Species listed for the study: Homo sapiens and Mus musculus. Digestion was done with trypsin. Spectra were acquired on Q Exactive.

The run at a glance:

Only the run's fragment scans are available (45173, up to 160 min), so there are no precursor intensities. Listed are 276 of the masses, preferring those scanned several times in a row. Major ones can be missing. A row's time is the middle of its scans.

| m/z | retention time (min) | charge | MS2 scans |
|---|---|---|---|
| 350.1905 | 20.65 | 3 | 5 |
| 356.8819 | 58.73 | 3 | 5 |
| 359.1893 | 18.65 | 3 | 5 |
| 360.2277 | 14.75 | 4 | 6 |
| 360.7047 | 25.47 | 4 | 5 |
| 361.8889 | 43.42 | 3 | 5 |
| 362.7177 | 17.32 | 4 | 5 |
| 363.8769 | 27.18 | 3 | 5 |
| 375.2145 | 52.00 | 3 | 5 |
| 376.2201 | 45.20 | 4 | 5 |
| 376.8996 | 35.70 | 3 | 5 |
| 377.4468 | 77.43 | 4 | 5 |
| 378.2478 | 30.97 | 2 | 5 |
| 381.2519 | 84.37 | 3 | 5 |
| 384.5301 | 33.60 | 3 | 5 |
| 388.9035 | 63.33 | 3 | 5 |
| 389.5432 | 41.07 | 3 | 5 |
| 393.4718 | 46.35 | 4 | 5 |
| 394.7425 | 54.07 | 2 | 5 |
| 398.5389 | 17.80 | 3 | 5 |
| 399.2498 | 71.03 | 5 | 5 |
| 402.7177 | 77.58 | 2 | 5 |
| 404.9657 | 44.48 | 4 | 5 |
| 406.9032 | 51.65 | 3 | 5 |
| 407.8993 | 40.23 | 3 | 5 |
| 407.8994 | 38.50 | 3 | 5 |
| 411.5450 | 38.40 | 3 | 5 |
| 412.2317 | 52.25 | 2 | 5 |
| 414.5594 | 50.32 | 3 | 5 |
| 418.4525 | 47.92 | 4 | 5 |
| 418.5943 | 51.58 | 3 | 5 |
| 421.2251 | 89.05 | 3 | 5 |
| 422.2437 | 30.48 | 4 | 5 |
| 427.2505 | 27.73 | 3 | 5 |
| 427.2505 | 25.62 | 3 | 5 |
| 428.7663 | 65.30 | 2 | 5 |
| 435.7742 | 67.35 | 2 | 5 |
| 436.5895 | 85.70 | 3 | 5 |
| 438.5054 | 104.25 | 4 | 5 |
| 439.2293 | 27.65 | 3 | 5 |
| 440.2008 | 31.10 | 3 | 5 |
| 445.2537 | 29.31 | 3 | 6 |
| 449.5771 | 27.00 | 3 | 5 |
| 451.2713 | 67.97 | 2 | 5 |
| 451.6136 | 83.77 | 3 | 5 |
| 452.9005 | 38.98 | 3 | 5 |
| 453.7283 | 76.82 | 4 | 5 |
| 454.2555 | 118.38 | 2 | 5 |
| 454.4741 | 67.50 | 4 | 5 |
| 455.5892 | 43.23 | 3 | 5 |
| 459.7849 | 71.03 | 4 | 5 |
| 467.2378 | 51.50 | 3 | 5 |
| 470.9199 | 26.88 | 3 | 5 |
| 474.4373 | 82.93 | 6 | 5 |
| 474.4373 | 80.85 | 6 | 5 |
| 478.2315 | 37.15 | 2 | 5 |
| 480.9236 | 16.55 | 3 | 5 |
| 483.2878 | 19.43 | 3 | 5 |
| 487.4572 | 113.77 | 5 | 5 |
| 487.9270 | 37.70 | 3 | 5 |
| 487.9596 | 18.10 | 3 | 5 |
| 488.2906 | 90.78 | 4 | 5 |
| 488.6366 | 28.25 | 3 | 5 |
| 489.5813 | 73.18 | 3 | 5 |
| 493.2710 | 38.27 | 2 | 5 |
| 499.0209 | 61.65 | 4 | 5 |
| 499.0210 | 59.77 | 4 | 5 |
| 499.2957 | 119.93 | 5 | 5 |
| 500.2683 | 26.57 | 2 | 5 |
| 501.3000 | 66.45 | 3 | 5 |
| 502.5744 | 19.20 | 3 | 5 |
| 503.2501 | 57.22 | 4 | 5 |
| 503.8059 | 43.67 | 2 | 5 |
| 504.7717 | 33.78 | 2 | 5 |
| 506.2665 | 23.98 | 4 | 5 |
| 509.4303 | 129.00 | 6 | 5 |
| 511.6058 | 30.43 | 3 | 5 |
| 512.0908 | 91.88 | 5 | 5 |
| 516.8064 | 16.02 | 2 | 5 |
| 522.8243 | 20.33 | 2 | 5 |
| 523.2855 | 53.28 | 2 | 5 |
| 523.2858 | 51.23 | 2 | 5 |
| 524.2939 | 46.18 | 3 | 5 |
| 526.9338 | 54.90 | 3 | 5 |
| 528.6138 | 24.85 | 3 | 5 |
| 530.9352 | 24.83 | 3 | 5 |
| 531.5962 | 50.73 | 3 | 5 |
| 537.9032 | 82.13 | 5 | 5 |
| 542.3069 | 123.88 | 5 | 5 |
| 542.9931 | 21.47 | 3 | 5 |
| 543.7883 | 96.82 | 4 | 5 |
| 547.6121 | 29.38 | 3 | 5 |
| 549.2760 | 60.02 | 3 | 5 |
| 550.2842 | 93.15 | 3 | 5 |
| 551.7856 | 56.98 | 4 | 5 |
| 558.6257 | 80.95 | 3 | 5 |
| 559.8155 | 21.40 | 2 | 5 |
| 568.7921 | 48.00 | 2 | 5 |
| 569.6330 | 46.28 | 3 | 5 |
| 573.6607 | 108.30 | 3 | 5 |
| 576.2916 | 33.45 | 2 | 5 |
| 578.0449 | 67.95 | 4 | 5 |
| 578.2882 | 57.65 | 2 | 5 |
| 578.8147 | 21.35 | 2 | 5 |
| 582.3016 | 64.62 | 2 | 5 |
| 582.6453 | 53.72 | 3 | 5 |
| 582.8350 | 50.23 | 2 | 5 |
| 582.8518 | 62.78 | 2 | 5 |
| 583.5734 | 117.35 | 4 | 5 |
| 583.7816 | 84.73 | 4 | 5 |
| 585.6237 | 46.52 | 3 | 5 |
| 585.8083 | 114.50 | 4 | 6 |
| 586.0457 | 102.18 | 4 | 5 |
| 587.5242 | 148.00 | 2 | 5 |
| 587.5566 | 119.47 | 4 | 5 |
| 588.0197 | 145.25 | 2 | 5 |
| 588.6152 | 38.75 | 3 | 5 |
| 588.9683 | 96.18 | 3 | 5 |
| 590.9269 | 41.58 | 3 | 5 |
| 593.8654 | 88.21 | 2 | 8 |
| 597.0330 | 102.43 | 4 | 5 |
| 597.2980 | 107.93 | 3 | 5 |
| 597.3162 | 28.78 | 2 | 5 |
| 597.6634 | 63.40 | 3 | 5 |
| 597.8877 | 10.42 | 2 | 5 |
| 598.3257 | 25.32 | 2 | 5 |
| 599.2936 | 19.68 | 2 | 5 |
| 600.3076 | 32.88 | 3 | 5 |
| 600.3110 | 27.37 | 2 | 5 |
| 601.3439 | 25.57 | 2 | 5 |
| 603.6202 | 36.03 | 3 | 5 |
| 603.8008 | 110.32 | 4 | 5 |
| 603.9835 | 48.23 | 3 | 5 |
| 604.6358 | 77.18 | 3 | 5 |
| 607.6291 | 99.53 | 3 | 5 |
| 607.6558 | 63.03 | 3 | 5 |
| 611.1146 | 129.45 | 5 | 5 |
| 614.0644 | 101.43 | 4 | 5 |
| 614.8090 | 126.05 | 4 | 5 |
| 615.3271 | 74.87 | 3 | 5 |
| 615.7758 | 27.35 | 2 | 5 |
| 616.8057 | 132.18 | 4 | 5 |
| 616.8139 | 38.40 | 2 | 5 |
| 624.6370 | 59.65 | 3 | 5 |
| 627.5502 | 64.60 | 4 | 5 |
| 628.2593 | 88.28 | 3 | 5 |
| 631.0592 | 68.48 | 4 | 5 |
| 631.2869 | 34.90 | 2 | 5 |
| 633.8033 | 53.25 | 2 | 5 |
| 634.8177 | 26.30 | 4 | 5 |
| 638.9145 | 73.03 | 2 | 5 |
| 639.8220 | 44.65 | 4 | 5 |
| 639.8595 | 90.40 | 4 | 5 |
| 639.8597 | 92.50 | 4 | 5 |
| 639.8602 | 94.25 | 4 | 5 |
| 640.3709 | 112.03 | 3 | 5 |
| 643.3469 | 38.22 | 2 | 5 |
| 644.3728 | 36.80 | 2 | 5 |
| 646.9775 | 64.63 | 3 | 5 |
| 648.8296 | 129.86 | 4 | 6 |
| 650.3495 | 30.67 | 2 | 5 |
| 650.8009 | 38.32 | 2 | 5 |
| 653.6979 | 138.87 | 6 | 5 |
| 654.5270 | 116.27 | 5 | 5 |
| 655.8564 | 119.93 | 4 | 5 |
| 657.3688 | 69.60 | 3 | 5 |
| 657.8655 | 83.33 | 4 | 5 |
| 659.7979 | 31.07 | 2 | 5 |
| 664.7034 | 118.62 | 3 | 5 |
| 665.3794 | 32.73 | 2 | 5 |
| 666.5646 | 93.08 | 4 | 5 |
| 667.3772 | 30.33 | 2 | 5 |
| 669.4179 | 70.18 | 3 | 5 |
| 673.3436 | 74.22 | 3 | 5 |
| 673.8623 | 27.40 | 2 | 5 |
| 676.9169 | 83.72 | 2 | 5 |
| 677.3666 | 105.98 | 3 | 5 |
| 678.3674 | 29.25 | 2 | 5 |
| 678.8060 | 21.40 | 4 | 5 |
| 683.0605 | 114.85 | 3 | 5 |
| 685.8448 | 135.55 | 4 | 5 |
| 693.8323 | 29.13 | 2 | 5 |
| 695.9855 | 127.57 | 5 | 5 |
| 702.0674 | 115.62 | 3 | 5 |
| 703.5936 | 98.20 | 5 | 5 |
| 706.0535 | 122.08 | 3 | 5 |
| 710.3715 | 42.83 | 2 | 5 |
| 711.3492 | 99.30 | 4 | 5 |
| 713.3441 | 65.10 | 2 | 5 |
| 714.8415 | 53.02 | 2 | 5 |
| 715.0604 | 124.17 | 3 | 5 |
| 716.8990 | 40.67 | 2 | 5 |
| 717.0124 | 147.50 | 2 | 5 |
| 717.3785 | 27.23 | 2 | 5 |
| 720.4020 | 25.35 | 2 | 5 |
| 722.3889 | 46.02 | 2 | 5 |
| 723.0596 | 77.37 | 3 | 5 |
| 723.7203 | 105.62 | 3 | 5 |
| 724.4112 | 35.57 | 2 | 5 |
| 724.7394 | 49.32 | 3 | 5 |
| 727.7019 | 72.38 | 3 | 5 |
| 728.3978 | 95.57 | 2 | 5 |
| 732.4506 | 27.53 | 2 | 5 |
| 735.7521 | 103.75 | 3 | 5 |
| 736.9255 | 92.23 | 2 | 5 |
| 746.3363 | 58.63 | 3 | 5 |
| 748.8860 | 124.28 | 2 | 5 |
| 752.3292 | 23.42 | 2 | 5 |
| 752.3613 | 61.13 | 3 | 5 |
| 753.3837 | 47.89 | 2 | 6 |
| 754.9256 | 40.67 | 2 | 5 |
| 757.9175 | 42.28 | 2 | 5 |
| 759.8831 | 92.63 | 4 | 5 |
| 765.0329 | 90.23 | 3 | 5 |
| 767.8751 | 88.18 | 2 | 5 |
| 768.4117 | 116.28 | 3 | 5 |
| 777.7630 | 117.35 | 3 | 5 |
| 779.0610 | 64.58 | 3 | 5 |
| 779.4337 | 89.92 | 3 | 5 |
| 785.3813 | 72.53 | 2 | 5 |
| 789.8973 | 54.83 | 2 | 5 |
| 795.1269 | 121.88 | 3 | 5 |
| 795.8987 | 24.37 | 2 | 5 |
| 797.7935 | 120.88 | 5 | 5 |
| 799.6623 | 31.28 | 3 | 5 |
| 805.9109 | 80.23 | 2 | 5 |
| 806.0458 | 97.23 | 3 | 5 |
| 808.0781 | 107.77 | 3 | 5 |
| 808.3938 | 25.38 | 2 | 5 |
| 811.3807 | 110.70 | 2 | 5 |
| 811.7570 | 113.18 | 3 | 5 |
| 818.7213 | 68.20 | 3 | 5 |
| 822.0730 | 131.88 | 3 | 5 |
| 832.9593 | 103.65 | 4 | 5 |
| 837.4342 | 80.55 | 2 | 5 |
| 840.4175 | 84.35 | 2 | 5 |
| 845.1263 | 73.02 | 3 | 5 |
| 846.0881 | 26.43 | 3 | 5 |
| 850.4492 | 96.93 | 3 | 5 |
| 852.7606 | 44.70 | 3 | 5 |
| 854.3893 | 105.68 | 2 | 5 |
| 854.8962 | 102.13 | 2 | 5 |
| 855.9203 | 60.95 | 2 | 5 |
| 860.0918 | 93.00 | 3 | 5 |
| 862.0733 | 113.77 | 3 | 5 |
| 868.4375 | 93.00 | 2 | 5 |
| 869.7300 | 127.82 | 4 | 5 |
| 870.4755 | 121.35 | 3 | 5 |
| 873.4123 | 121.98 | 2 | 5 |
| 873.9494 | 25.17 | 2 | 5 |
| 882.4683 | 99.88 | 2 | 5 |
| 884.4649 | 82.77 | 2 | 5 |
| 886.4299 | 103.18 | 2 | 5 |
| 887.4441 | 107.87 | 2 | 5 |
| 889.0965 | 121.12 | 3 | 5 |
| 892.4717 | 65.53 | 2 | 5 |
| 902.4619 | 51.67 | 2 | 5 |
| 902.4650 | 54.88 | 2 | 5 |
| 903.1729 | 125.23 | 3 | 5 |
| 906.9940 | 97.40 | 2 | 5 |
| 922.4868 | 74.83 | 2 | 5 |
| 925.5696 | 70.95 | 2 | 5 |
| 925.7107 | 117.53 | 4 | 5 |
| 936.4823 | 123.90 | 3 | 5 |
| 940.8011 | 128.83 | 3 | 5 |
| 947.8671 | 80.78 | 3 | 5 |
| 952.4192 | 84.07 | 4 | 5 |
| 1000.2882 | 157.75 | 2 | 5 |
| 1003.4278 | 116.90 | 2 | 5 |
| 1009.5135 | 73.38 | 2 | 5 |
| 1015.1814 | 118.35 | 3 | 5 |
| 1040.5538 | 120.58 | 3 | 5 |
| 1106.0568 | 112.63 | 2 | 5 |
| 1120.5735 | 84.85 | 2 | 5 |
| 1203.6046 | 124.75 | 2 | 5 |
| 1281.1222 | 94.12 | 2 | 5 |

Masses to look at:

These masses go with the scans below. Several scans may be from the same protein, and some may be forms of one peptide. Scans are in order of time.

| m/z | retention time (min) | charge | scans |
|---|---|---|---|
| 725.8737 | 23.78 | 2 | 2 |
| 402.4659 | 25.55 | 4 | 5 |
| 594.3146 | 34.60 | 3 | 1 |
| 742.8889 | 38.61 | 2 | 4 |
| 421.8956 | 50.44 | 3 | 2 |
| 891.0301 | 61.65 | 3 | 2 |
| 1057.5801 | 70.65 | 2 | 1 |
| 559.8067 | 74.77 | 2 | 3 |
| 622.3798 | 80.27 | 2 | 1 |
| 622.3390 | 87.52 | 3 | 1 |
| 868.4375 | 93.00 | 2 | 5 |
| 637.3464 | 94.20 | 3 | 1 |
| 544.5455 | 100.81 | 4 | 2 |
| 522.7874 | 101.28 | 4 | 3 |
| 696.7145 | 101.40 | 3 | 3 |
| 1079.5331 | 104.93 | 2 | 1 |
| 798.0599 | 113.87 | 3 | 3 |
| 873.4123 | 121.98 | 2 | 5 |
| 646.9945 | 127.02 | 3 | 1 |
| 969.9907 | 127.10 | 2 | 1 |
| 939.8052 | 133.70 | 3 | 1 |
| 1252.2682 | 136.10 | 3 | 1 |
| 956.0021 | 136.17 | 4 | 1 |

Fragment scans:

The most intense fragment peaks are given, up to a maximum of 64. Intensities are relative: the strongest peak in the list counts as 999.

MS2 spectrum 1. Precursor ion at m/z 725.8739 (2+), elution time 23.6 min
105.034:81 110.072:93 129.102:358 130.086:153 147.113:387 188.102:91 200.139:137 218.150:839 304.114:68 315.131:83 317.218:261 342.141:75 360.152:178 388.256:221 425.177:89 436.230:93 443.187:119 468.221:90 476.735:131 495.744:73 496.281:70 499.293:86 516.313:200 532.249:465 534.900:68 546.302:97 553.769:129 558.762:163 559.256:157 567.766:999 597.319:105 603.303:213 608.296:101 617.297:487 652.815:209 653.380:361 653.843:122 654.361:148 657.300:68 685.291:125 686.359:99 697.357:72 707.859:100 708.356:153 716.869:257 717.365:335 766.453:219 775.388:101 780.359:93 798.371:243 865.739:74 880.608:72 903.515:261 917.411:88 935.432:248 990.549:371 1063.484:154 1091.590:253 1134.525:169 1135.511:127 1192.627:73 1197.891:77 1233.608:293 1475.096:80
Best match: GSNTTSHLHQAVAK [0.99]
Protein: Cytochrome b-c1 complex subunit 2, mitochondrial (UQCRC2, P22695)
Matched peaks: 110.072 = H immonium; 129.102 = y1-H2O; 130.086 = y1-NH3; 147.113 = y1; 200.139 = y2-H2O; 218.150 = y2; 317.218 = y3; 342.141 = b4-H2O; 360.152 = b4; 388.256 = y4; 436.230 = internal HQAV; 443.187 = b5-H2O; 468.221 = b9++; 499.293 = y5-NH3; 516.313 = y5; 532.249 = b10++; 546.302 = y10++; 558.762 = b11-H2O++; 559.256 = b11-NH3++; 567.766 = b11++; 608.296 = b12-H2O++; 617.297 = b12++; 652.815 = b13++; 653.380 = y6; 653.843 = y12++; 685.291 = b7; 697.357 = y13++; 716.869 = precursor-H2O++; 717.365 = precursor-NH3++; 766.453 = y7; 780.359 = b8-H2O; 798.371 = b8; 903.515 = y8; 917.411 = b9-H2O; 935.432 = b9; 990.549 = y9; 1063.484 = b10; 1091.590 = y10; 1134.525 = b11; 1192.627 = y11; 1233.608 = b12

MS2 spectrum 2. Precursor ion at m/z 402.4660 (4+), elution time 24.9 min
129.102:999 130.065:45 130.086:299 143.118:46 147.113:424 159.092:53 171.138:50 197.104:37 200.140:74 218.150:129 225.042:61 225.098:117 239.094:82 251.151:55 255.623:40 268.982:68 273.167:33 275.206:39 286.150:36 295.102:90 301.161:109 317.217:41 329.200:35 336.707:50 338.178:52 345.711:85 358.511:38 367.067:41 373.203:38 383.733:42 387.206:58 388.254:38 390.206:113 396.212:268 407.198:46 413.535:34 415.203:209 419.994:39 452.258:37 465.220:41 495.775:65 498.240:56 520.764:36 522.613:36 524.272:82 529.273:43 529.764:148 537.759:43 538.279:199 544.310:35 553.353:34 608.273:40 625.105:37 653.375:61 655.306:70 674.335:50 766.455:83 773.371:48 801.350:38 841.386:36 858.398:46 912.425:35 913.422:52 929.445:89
Compared with scan 1, this peptide measures about 156.10 Da heavier. Shared peaks include scan 1's y1, y2, y3, y4, y6 and y7. Shifted by that mass: scan 1's b7 to 841.386 (b8 here).
Best match: RGSNTTSHLHQAVAK [0.99]
Protein: Cytochrome b-c1 complex subunit 2, mitochondrial (UQCRC2, P22695)
Matched peaks: 129.102 = y1-H2O; 130.086 = y1-NH3; 147.113 = y1; 197.104 = b2-NH3; 200.140 = y2-H2O; 218.150 = y2; 273.167 = a3; 301.161 = b3; 317.217 = y3; 383.733 = y7++; 387.206 = a4; 388.254 = y4; 407.198 = b11+++; 415.203 = b4; 452.258 = y8++; 495.775 = y9++; 498.240 = b5-H2O; 537.759 = b10-NH3++; 653.375 = y6; 766.455 = y7; 841.386 = b8

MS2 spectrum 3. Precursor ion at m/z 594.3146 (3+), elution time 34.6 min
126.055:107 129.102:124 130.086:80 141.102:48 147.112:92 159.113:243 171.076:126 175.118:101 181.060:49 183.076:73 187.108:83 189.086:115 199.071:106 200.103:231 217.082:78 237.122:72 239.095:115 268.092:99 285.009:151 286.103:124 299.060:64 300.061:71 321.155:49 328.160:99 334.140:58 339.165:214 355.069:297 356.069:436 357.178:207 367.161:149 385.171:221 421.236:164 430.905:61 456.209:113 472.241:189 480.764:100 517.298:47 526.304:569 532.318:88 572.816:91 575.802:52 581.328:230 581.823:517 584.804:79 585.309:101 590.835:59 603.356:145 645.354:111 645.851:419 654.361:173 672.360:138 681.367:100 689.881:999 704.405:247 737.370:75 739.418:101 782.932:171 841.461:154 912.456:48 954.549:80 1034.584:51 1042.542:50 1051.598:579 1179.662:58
Best match: ESSVAQQPLHTAQKTR [0.99]
Protein: Glutamyl-tRNA(Gln) amidotransferase subunit B, mitochondrial (GATB, O75879)
Matched peaks: 159.113 = internal SV-CO; 175.118 = y1; 187.108 = internal SV; 189.086 = a2; 199.071 = b2-H2O; 200.103 = internal AQ; 217.082 = b2; 286.103 = b3-H2O; 328.160 = internal AQQ; 385.171 = b4-H2O; 421.236 = y7++; 456.209 = b5-H2O; 517.298 = y9-H2O++; 526.304 = y9++; 532.318 = y4; 581.328 = y10-H2O++; 581.823 = y10-NH3++; 603.356 = y5; 645.354 = y11-H2O++; 645.851 = y11-NH3++; 654.361 = y11++; 681.367 = y12-NH3++; 689.881 = y12++; 704.405 = y6; 739.418 = y13++; 782.932 = y14++; 841.461 = y7; 954.549 = y8; 1034.584 = y9-NH3; 1051.598 = y9; 1179.662 = y10

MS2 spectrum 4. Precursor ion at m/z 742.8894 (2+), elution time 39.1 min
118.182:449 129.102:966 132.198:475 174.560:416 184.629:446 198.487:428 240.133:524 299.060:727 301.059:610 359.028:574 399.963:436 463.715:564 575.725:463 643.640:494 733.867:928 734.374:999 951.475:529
Best match: KRQNSHPYLADR [0.60]
Protein: RNA-binding protein 7 (Rbm7, Q9CQT2, Mus musculus), if the peptide is right
Matched peaks: 734.374 = y6

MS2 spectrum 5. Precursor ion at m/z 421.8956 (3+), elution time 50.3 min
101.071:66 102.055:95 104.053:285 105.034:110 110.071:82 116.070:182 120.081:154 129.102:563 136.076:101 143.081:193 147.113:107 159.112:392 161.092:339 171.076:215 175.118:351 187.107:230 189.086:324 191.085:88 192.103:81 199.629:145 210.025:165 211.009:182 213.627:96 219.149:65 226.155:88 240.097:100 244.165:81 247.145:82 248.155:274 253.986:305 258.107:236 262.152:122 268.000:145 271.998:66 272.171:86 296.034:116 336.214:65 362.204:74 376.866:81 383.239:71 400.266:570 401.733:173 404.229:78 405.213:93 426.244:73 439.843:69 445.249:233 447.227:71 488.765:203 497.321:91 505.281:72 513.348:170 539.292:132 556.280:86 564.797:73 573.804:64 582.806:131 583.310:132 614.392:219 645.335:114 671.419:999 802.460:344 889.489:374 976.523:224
Best match: no confident match

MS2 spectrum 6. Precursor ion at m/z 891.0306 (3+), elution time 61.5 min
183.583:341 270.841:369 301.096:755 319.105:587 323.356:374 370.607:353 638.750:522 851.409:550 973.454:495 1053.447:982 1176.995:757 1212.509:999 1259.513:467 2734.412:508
Best match: C(cam)SASC(cam)C(cam)EDSQASMKQVHQC(cam)IER [0.60]
Protein: Protein FAM136A (FAM136A, Q96C01), if the peptide is right
Matched peaks: 301.096 = b3-H2O; 319.105 = b3; 851.409 = y14++; 973.454 = y16++; 1053.447 = y17++; 1176.995 = y19++; 1212.509 = y20++

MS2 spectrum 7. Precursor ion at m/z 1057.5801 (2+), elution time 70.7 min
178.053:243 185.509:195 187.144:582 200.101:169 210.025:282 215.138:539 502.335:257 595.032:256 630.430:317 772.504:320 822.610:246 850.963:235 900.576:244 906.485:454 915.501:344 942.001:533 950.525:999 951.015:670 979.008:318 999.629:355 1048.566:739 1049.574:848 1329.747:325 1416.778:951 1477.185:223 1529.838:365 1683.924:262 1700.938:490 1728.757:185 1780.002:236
Best match: TIAQGNLSNTDVQAAKNKLK [0.99]
Protein: Cytochrome b-c1 complex subunit 2, mitochondrial (UQCRC2, P22695)
Matched peaks: 187.144 = a2; 200.101 = internal AQ; 215.138 = b2; 502.335 = y4; 630.430 = y5; 772.504 = y7; 850.963 = y16++; 906.485 = y17-NH3++; 942.001 = y18-NH3++; 950.525 = y18++; 999.629 = y9; 1048.566 = precursor-H2O++; 1329.747 = y12; 1416.778 = y13; 1700.938 = y16

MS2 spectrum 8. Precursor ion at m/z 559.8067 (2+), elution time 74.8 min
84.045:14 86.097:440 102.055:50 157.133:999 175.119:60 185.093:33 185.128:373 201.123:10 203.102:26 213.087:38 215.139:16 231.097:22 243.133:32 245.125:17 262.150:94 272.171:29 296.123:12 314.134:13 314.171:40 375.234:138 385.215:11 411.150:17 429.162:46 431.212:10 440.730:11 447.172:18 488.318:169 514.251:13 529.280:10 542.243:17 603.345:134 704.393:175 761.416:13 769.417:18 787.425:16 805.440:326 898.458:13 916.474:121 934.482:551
Best match: AIETTDIISR [0.99]
Protein: Serine/threonine-protein phosphatase PGAM5, mitochondrial (PGAM5, Q96HS1)
Matched peaks: 84.045 = E-H2O immonium; 86.097 = L/I immonium; 102.055 = E immonium; 157.133 = a2; 175.119 = y1; 185.093 = internal TT-H2O; 185.128 = b2; 201.123 = internal IS; 203.102 = internal TT; 213.087 = internal ET-H2O; 215.139 = internal IE-CO; 231.097 = internal ET; 243.133 = internal IE; 245.125 = y2-NH3; 262.150 = y2; 314.171 = b3; 375.234 = y3; 431.212 = internal TTDI; 447.172 = internal ETTD; 488.318 = y4; 603.345 = y5; 704.393 = y6; 787.425 = y7-H2O; 805.440 = y7; 916.474 = y8-H2O; 934.482 = y8

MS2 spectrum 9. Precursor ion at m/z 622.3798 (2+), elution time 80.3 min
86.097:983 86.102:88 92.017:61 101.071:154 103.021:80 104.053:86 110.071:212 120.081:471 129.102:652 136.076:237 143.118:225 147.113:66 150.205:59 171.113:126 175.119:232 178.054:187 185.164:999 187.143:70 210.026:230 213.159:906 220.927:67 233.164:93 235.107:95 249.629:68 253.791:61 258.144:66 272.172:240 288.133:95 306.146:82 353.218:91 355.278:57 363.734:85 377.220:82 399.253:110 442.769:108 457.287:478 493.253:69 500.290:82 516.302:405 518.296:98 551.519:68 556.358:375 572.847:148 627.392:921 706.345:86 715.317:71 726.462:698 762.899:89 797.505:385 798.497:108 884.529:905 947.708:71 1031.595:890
Best match: VLFSAVAVGKPR [0.99]
Protein: Serine/threonine-protein phosphatase PGAM5, mitochondrial (PGAM5, Q96HS1)
Matched peaks: 86.097 = L/I immonium; 120.081 = F immonium; 143.118 = internal AV-CO; 171.113 = internal AV; 175.119 = y1; 185.164 = a2; 213.159 = b2; 235.107 = internal FS; 258.144 = internal SAV; 272.172 = y2; 288.133 = internal FSA-H2O; 306.146 = internal FSA; 363.734 = y7++; 399.253 = y8++; 442.769 = y9++; 457.287 = y4; 500.290 = b5-H2O; 516.302 = y10++; 518.296 = b5; 556.358 = y5; 572.847 = y11++; 627.392 = y6; 726.462 = y7; 797.505 = y8; 884.529 = y9; 1031.595 = y10

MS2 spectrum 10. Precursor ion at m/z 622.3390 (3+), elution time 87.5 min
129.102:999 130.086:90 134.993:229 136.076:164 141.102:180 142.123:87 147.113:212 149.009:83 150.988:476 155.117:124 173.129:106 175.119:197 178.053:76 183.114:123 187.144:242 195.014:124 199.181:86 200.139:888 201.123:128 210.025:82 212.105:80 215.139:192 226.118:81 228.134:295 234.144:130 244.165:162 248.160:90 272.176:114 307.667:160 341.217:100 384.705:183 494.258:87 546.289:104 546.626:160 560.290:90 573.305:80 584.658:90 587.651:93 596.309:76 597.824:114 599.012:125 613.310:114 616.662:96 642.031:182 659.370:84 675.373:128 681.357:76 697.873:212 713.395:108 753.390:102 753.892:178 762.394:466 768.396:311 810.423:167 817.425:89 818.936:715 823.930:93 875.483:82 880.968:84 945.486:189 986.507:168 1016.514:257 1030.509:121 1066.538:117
Best match: not identified

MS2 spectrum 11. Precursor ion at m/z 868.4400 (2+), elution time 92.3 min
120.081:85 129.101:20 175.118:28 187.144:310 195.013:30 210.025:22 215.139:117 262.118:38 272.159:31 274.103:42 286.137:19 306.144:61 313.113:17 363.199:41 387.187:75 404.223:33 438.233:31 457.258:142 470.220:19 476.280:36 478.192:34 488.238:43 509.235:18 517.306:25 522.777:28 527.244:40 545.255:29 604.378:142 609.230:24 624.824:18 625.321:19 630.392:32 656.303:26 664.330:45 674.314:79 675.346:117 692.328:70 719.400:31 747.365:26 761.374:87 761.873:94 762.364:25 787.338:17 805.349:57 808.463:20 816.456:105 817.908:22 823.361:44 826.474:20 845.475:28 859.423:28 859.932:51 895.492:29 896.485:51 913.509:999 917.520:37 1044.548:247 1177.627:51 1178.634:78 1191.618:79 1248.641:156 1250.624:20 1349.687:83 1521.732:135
Best match: TLGDTGFMPPDKITRS [0.99]
Protein: Serine/threonine-protein phosphatase PGAM5, mitochondrial (PGAM5, Q96HS1)
Matched peaks: 120.081 = F immonium; 187.144 = a2; 215.139 = b2; 272.159 = b3; 274.103 = internal GDT; 286.137 = internal LGD; 306.144 = internal TGF; 363.199 = y3; 387.187 = b4; 438.233 = internal PPDK; 457.258 = y8++; 470.220 = b5-H2O; 476.280 = y4; 488.238 = b5; 522.777 = y9++; 527.244 = b6-H2O; 545.255 = b6; 604.378 = y5; 624.824 = y11++; 625.321 = y11++ isotope; 664.330 = a7; 674.314 = b7-H2O; 675.346 = y12++; 692.328 = b7; 719.400 = y6; 761.374 = y14++; 761.873 = y14++ isotope; 805.349 = b8-H2O; 816.456 = y7; 817.908 = y15++; 823.361 = b8; 859.423 = precursor-H2O++; 859.932 = precursor-NH3++; 895.492 = y8-H2O; 896.485 = y8-NH3; 913.509 = y8; 1044.548 = y9; 1191.618 = y10; 1248.641 = y11; 1349.687 = y12; 1521.732 = y14

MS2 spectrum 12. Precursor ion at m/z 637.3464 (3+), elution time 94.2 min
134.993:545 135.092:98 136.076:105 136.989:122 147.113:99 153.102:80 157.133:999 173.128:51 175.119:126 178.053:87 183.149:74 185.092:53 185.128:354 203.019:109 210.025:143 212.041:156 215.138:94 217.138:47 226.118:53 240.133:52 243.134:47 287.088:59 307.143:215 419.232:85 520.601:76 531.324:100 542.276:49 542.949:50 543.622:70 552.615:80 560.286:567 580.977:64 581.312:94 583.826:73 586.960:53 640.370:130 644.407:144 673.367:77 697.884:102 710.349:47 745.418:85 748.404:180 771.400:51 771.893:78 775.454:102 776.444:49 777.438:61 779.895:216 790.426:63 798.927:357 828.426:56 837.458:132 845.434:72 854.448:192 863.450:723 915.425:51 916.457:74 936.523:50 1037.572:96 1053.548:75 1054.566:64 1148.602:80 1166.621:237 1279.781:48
Best match: AIETTDIISRHLPGVC(cam)K [0.99]
Protein: Serine/threonine-protein phosphatase PGAM5, mitochondrial (PGAM5, Q96HS1)
Matched peaks: 147.113 = y1; 157.133 = a2; 185.128 = b2; 215.138 = internal IE-CO; 243.134 = internal IE; 307.143 = y2; 560.286 = y5; 583.826 = y10++; 640.370 = y11++; 673.367 = y6; 697.884 = y12++; 748.404 = y13++; 798.927 = y14++; 854.448 = y15-H2O++; 863.450 = y15++

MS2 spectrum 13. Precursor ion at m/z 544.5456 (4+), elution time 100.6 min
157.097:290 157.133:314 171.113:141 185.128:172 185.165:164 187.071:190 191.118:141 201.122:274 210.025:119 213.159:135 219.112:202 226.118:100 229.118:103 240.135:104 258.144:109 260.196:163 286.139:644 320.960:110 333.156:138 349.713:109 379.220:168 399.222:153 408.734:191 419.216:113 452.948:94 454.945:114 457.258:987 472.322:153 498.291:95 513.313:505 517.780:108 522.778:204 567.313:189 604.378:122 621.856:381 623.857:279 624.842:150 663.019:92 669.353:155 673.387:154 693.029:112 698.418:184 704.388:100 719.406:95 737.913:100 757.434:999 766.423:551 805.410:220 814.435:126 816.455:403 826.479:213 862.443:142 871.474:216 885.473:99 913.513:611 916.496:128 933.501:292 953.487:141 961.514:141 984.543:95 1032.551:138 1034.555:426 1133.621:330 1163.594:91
Relative to scan 11, the neutral mass is about 439.29 Da heavier. The peaks in common include scan 11's y5, y6, y7, y8, y8++ and y9++. Shifted by that mass: scan 11's b4 to 826.479 (b8 here), b6 to 984.543 (b10 here).
Best match: VALRTLGDTGFMPPDKITRS [0.90]
Protein: Serine/threonine-protein phosphatase PGAM5, mitochondrial (PGAM5, Q96HS1)
Matched peaks: 171.113 = b2; 286.139 = internal LGD; 408.734 = y7++; 457.258 = y8++; 522.778 = y9++; 604.378 = y5; 719.406 = y6; 816.455 = y7; 826.479 = b8; 913.513 = y8; 984.543 = b10

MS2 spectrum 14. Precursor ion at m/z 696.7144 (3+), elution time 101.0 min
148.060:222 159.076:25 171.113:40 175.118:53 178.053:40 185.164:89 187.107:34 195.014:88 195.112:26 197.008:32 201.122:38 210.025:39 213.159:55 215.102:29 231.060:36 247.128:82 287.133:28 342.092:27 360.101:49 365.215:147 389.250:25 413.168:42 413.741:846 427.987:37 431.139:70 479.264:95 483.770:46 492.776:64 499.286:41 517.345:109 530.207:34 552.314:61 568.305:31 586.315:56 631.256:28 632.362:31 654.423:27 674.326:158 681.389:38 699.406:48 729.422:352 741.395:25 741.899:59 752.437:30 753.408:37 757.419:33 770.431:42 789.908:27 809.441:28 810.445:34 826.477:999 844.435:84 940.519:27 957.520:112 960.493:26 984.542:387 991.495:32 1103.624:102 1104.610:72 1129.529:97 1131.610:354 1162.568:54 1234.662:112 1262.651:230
Against scan 13, this peptide measures about 87.03 Da lighter. Recurring here: scan 13's b2, b8 and b10. Moved by the same mass, divided by the ion's charge: scan 13's y5 to 517.345 (y4 here), y6 to 632.362 (y5 here), y7 to 729.422 (y6 here), y7++ to 365.215 (y6++ here), y9++ to 479.264 (y8++ here).
Best match: VALRTLGDTGFMPPDKITR [0.99]
Protein: Serine/threonine-protein phosphatase PGAM5, mitochondrial (PGAM5, Q96HS1)
Matched peaks: 159.076 = internal TG; 171.113 = b2; 175.118 = y1; 195.112 = internal PP; 365.215 = y6++; 389.250 = y3; 413.741 = b8++; 479.264 = y8++; 483.770 = b10-H2O++; 492.776 = b10++; 517.345 = y4; 632.362 = y5; 654.423 = b6; 729.422 = y6; 809.441 = b8-NH3; 826.477 = b8; 957.520 = y8; 984.542 = b10; 1103.624 = a11; 1131.610 = b11; 1234.662 = a12; 1262.651 = b12

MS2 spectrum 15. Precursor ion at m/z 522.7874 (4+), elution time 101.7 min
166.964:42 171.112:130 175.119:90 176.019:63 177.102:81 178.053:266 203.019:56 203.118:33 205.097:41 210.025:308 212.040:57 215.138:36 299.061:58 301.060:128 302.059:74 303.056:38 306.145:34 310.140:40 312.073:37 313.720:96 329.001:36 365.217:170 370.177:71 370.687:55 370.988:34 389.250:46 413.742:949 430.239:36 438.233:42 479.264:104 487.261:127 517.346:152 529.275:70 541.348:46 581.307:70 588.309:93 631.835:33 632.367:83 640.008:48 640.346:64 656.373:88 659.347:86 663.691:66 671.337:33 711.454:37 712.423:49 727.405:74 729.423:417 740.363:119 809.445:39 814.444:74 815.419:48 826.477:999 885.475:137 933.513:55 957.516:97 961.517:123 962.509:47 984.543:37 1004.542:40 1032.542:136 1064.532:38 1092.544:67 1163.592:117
The same neutral mass as scan 14, at another charge. Recurring here: that scan's y1, y3, y4, y5, y6, y6++, y8 and y8++.
Best match: VALRTLGDTGFMPPDKITR [0.99]
Protein: Serine/threonine-protein phosphatase PGAM5, mitochondrial (PGAM5, Q96HS1)
Matched peaks: 171.112 = b2; 175.119 = y1; 177.102 = internal GF-CO; 205.097 = internal GF; 215.138 = internal TL; 306.145 = internal TGF; 310.140 = internal PPD; 365.217 = y6++; 389.250 = y3; 413.742 = b8++; 438.233 = internal PPDK; 479.264 = y8++; 517.346 = y4; 541.348 = b5; 581.307 = y10++; 631.835 = b12++; 632.367 = y5; 640.008 = y17+++; 640.346 = y17+++ isotope; 663.691 = y18+++; 711.454 = b7; 729.423 = y6; 809.445 = b8-NH3; 826.477 = b8; 957.516 = y8; 984.543 = b10

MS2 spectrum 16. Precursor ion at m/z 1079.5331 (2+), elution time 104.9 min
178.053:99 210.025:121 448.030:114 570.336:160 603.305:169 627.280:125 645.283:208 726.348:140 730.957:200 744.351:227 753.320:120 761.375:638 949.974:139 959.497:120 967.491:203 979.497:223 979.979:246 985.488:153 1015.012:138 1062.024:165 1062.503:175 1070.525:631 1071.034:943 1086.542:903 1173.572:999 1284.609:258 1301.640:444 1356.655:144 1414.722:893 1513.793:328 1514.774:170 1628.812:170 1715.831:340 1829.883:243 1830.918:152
Best match: EAKNSDVLQSPLDSAARDEL [0.99]
Protein: Procollagen galactosyltransferase 1 (COLGALT1, Q8NBJ5)
Matched peaks: 603.305 = y5; 627.280 = b6-H2O; 645.283 = b6; 726.348 = b7-H2O; 744.351 = b7; 761.375 = y7; 967.491 = b9-H2O; 979.497 = y18++; 985.488 = b9; 1015.012 = y19++; 1070.525 = precursor-H2O++; 1071.034 = precursor-NH3++; 1086.542 = y10; 1173.572 = y11; 1284.609 = y12-NH3; 1301.640 = y12; 1414.722 = y13; 1513.793 = y14; 1628.812 = y15; 1715.831 = y16; 1829.883 = y17

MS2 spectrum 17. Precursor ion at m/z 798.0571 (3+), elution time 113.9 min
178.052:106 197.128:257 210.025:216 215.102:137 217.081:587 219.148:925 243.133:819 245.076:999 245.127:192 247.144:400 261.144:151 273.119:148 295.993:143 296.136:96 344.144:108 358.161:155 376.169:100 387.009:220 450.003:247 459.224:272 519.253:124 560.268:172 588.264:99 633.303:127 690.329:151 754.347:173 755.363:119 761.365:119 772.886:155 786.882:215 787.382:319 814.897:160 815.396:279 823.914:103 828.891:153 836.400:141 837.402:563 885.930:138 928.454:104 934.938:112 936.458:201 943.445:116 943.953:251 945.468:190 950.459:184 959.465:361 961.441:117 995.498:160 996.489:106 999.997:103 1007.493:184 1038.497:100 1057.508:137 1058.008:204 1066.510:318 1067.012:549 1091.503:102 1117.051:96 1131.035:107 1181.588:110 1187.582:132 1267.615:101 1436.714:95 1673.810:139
Best match: FVSGQKSMAASGNLGHTPFVDEL [0.99]
Protein: Cytochrome b-c1 complex subunit 2, mitochondrial (UQCRC2, P22695)
Matched peaks: 215.102 = internal VD; 217.081 = internal DE-CO; 219.148 = a2; 243.133 = y2-H2O; 245.076 = internal DE; 245.127 = internal PF; 247.144 = b2; 261.144 = y2; 273.119 = internal SGQ; 296.136 = internal GHT; 344.144 = internal VDE; 358.161 = y3-H2O; 376.169 = y3; 459.224 = internal PFVD; 519.253 = b5; 588.264 = internal PFVDE; 633.303 = b13++; 755.363 = y15-H2O++; 786.882 = b16++; 787.382 = b16++ isotope; 828.891 = b17-NH3++; 837.402 = b17++; 885.930 = b18++; 928.454 = y18-H2O++; 936.458 = b9; 950.459 = b19-H2O++; 959.465 = b19++; 999.997 = b20-H2O++; 1007.493 = b10; 1057.508 = b21-H2O++; 1058.008 = b21-NH3++; 1066.510 = b21++; 1067.012 = b21++ isotope; 1131.035 = b22++; 1673.810 = b17

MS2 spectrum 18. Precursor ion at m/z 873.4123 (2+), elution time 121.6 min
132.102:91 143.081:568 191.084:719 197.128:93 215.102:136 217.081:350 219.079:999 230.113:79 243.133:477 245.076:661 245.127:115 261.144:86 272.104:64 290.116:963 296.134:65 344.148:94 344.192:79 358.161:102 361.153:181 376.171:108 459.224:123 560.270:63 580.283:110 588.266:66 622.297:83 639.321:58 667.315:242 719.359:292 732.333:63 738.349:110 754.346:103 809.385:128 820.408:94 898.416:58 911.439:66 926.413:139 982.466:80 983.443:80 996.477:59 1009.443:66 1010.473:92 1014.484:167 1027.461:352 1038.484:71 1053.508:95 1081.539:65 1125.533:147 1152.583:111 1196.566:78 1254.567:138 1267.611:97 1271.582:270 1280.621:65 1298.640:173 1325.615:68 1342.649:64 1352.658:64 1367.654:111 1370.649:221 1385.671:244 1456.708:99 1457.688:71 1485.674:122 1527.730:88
Relative to scan 17, the neutral mass is about 646.34 Da lighter. Recurring here: that scan's y2 and y3. Shifted by that mass: that scan's b9 to 290.116 (b3 here), b10 to 361.153 (b4 here), b17 to 1027.461 (b11 here).
Best match: SMAASGNLGHTPFVDEL [0.99]
Protein: Cytochrome b-c1 complex subunit 2, mitochondrial (UQCRC2, P22695)
Matched peaks: 132.102 = y1; 143.081 = internal AA; 191.084 = a2; 215.102 = internal VD; 217.081 = internal DE-CO; 219.079 = b2; 230.113 = internal AAS; 243.133 = y2-H2O; 245.076 = internal DE; 245.127 = internal PF; 261.144 = y2; 272.104 = b3-H2O; 290.116 = b3; 296.134 = internal GHT; 358.161 = y3-H2O; 361.153 = b4; 376.171 = y3; 459.224 = internal PFVD; 588.266 = internal PFVDE; 719.359 = y6; 732.333 = b8; 820.408 = y7; 898.416 = a10; 926.413 = b10; 996.477 = y9-H2O; 1009.443 = b11-H2O; 1014.484 = y9; 1027.461 = b11; 1271.582 = b13; 1280.621 = y12-H2O; 1298.640 = y12; 1342.649 = a14; 1367.654 = y13-H2O; 1370.649 = b14; 1385.671 = y13; 1456.708 = y14; 1457.688 = a15; 1485.674 = b15; 1527.730 = y15

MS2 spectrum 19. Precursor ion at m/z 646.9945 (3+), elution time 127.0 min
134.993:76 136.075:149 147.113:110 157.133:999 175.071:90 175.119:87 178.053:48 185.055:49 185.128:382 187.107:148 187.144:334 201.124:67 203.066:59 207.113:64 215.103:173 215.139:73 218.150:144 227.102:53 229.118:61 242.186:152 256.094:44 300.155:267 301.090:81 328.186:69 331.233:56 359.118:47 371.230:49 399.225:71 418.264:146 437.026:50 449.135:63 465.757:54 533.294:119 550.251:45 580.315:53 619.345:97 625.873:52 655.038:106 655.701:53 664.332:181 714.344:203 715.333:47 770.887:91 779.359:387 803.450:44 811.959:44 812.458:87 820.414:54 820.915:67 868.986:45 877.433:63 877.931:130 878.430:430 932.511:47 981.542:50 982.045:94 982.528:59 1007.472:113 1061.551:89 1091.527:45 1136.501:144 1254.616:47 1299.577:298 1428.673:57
Best match: ALDVLKYEEVDMDSLAK [0.99]
Protein: 5-taurinomethyluridine-[tRNA] synthase subunit MTO1, mitochondrial (MTO1, Q9Y2Z2)
Matched peaks: 136.075 = Y immonium; 147.113 = y1; 157.133 = a2; 175.071 = internal DS-CO; 185.055 = internal DS-H2O; 185.128 = b2; 187.107 = internal DV-CO; 201.124 = y2-NH3; 203.066 = internal DS; 215.103 = internal DV; 218.150 = y2; 229.118 = internal LD; 242.186 = internal LK; 300.155 = b3; 328.186 = internal LDV; 331.233 = y3; 371.230 = a4; 399.225 = b4; 418.264 = y4; 449.135 = internal DMDS; 533.294 = y5; 550.251 = internal KYEE; 664.332 = y6; 714.344 = y12++; 770.887 = y13++; 779.359 = y7; 820.414 = y14++; 820.915 = y14++ isotope; 877.931 = y15++; 878.430 = y8; 932.511 = b8; 1007.472 = y9; 1061.551 = b9; 1136.501 = y10; 1299.577 = y11

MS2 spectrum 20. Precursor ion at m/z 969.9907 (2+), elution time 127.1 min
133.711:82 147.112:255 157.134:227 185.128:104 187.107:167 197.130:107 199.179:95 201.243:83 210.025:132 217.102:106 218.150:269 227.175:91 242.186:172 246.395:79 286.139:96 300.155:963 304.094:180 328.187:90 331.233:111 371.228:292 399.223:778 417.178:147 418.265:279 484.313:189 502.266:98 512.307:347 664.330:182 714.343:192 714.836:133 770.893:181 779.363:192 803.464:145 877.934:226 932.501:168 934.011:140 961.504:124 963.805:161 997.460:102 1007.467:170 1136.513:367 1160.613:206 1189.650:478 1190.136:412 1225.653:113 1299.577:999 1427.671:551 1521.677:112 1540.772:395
The same neutral mass as scan 19, at another charge and at about the same time. Shared peaks include scan 19's y6, y7, y9, y10, y11, y12++, y13++ and y15++.
Best match: ALDVLKYEEVDMDSLAK [0.99]
Protein: 5-taurinomethyluridine-[tRNA] synthase subunit MTO1, mitochondrial (MTO1, Q9Y2Z2)
Matched peaks: 147.112 = y1; 157.134 = a2; 185.128 = b2; 218.150 = y2; 242.186 = internal LK; 300.155 = b3; 328.187 = internal LDV; 331.233 = y3; 371.228 = a4; 399.223 = b4; 418.265 = y4; 484.313 = a5; 512.307 = b5; 664.330 = y6; 714.343 = y12++; 770.893 = y13++; 779.363 = y7; 803.464 = b7; 877.934 = y15++; 932.501 = b8; 1007.467 = y9; 1136.513 = y10; 1160.613 = b10; 1299.577 = y11; 1427.671 = y12; 1540.772 = y13

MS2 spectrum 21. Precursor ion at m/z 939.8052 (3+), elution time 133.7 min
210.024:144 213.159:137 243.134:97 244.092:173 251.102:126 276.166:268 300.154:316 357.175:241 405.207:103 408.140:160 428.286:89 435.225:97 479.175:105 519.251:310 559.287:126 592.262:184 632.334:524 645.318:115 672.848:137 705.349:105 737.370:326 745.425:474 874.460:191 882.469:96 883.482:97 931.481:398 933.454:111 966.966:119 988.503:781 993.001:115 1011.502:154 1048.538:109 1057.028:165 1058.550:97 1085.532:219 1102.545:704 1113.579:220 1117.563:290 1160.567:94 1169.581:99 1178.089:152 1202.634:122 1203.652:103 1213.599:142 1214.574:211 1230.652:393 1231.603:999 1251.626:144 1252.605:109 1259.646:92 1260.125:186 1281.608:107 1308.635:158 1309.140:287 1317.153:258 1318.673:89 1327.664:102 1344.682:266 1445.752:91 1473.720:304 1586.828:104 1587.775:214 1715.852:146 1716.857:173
Best match: AIDYEIQRQINELENGGEILNETR [0.99]
Protein: Glutamyl-tRNA(Gln) amidotransferase subunit B, mitochondrial (GATB, O75879)
Matched peaks: 243.134 = internal EI; 244.092 = internal NE; 276.166 = y2; 300.154 = b3; 357.175 = internal INE; 405.207 = y3; 408.140 = internal DYE; 519.251 = y4; 559.287 = b9++; 592.262 = b5; 632.334 = y5; 672.848 = b11++; 705.349 = b6; 737.370 = b12++; 745.425 = y6; 874.460 = y7; 931.481 = y8; 988.503 = y9; 993.001 = y17++; 1048.538 = y18-NH3++; 1057.028 = y18++; 1085.532 = y10-NH3; 1102.545 = y10; 1113.579 = y19++; 1117.563 = b9; 1169.581 = y20-NH3++; 1178.089 = y20++; 1213.599 = b10-NH3; 1214.574 = y11-NH3; 1230.652 = b10; 1231.603 = y11; 1259.646 = y21++; 1308.635 = y22-NH3++; 1309.140 = y22-NH3++ isotope; 1317.153 = y22++; 1327.664 = b11-NH3; 1344.682 = b11; 1473.720 = b12; 1586.828 = b13; 1587.775 = y14; 1715.852 = b14; 1716.857 = b14 isotope

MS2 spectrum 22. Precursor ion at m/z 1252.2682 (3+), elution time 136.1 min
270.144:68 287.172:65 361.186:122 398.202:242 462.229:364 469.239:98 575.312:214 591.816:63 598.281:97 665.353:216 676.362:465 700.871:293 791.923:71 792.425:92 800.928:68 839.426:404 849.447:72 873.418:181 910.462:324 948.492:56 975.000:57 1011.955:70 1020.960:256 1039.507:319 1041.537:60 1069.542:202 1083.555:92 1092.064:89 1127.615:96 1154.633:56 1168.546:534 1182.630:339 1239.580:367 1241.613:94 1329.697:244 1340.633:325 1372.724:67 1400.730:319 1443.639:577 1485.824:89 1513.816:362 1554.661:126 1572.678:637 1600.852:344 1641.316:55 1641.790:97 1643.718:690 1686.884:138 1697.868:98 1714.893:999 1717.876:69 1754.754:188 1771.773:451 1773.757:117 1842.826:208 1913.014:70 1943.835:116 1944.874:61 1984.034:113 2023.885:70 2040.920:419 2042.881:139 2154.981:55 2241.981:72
Best match: AMASINERPVIFALSNPTAQAECTAEEAYTLTEGR [0.99]
Protein: NAD-dependent malic enzyme, mitochondrial (ME2, P23368)
Matched peaks: 270.144 = internal PTA; 361.186 = y3; 398.202 = internal PTAQ; 462.229 = y4; 469.239 = internal PTAQA; 575.312 = y5; 591.816 = b11++; 598.281 = internal PTAQAE; 665.353 = b12++; 676.362 = y6; 700.871 = b13++; 791.923 = b15-H2O++; 792.425 = b15-NH3++; 800.928 = b15++; 839.426 = y7; 849.447 = b16-NH3++; 873.418 = b8; 910.462 = y8; 948.492 = b18-NH3++; 1011.955 = y19-H2O++; 1020.960 = y19++; 1039.507 = y9; 1069.542 = b10; 1083.555 = b21-NH3++; 1092.064 = b21++; 1154.633 = a11; 1168.546 = y10; 1182.630 = b11; 1239.580 = y11; 1329.697 = b12; 1340.633 = y12; 1400.730 = b13; 1443.639 = y13; 1485.824 = a14; 1513.816 = b14; 1554.661 = y14-H2O; 1572.678 = y14; 1600.852 = b15; 1643.718 = y15; 1697.868 = b16-NH3; 1714.893 = b16; 1754.754 = y16-NH3; 1771.773 = y16; 1842.826 = y17; 1913.014 = b18; 1943.835 = y18; 1984.034 = b19; 2023.885 = y19-NH3; 2040.920 = y19; 2154.981 = y20; 2241.981 = y21

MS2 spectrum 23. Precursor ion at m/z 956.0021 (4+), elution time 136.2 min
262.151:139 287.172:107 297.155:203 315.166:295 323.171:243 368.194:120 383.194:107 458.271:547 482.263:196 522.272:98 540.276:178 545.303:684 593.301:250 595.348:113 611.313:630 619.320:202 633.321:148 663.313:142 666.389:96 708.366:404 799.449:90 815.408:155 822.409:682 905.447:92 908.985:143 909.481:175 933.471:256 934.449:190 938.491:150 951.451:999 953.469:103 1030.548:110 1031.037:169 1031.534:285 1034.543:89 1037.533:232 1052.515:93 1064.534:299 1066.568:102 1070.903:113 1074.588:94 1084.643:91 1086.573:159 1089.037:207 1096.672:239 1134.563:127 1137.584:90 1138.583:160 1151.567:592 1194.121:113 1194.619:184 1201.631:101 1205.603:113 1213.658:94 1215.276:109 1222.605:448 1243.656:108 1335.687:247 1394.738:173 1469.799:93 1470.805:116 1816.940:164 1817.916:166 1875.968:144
Best match: ATAAPAGAPPQPQDLEFTKLPN(deam)GLVIASLENYSPVSR [0.90]
Protein: Cytochrome b-c1 complex subunit 2, mitochondrial (UQCRC2, P22695)
Matched peaks: 262.151 = y2; 287.172 = a4; 297.155 = b4-H2O; 315.166 = b4; 323.171 = internal PPQ; 383.194 = internal LPN(deam)G; 458.271 = y4; 482.263 = internal PN(deam)GLV; 540.276 = b7; 545.303 = y5; 593.301 = b8-H2O; 595.348 = internal PN(deam)GLVI; 611.313 = b8; 663.313 = internal PPQPQD; 708.366 = b9; 822.409 = y7; 933.471 = b11; 951.451 = y8; 1064.534 = y9; 1151.567 = y10; 1194.121 = b24++; 1194.619 = b24++ isotope; 1222.605 = y11; 1243.656 = b25++; 1335.687 = y12; 1816.940 = y17

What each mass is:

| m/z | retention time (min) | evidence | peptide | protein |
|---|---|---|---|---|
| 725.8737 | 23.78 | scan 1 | GSNTTSHLHQAVAK | UQCRC2 |
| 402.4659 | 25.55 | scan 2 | RGSNTTSHLHQAVAK | UQCRC2 |
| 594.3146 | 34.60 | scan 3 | ESSVAQQPLHTAQKTR | GATB |
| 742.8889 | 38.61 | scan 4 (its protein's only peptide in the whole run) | KRQNSHPYLADR (uncertain) | Rbm7, if the peptide is right (rests on one peptide) |
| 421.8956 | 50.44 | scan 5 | unknown | - |
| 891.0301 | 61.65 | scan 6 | C(cam)SASC(cam)C(cam)EDSQASMKQVHQC(cam)IER (uncertain) | FAM136A, if the peptide is right |
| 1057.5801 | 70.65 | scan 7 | TIAQGNLSNTDVQAAKNKLK | UQCRC2 |
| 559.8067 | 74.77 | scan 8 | AIETTDIISR | PGAM5 |
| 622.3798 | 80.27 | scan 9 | VLFSAVAVGKPR | PGAM5 |
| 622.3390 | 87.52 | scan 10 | unknown | - |
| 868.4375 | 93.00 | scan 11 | TLGDTGFMPPDKITRS | PGAM5 |
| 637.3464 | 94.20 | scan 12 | AIETTDIISRHLPGVC(cam)K | PGAM5 |
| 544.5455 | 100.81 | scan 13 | VALRTLGDTGFMPPDKITRS | PGAM5 |
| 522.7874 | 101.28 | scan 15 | VALRTLGDTGFMPPDKITR | PGAM5 |
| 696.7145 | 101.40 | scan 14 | VALRTLGDTGFMPPDKITR | PGAM5 |
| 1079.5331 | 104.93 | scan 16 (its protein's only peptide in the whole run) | EAKNSDVLQSPLDSAARDEL | COLGALT1 (rests on one peptide) |
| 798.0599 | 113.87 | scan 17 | FVSGQKSMAASGNLGHTPFVDEL | UQCRC2 |
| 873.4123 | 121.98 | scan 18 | SMAASGNLGHTPFVDEL | UQCRC2 |
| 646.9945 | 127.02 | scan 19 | ALDVLKYEEVDMDSLAK | MTO1 |
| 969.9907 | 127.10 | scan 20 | ALDVLKYEEVDMDSLAK | MTO1 |
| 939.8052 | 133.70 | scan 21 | AIDYEIQRQINELENGGEILNETR | GATB |
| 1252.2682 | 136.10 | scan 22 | AMASINERPVIFALSNPTAQAECTAEEAYTLTEGR | ME2 |
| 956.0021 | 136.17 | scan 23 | ATAAPAGAPPQPQDLEFTKLPN(deam)GLVIASLENYSPVSR | UQCRC2 |

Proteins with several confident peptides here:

- Scans 1, 2, 7, 17, 18 and 23: 6 peptides of Cytochrome b-c1 complex subunit 2, mitochondrial (UQCRC2, P22695). These scans cover residues 24-60, 301-315, 360-379 and 431-453 of its 453 residues.
- Scans 3 and 21: 2 peptides of Glutamyl-tRNA(Gln) amidotransferase subunit B, mitochondrial (GATB, O75879). These scans cover residues 42-57 and 291-314 of its 557 residues.
- Scans 8, 9, 11, 12, 13, 14 and 15: 6 peptides of Serine/threonine-protein phosphatase PGAM5, mitochondrial (PGAM5, Q96HS1). These scans cover residues 21-32, 153-169 and 270-289 of its 289 residues.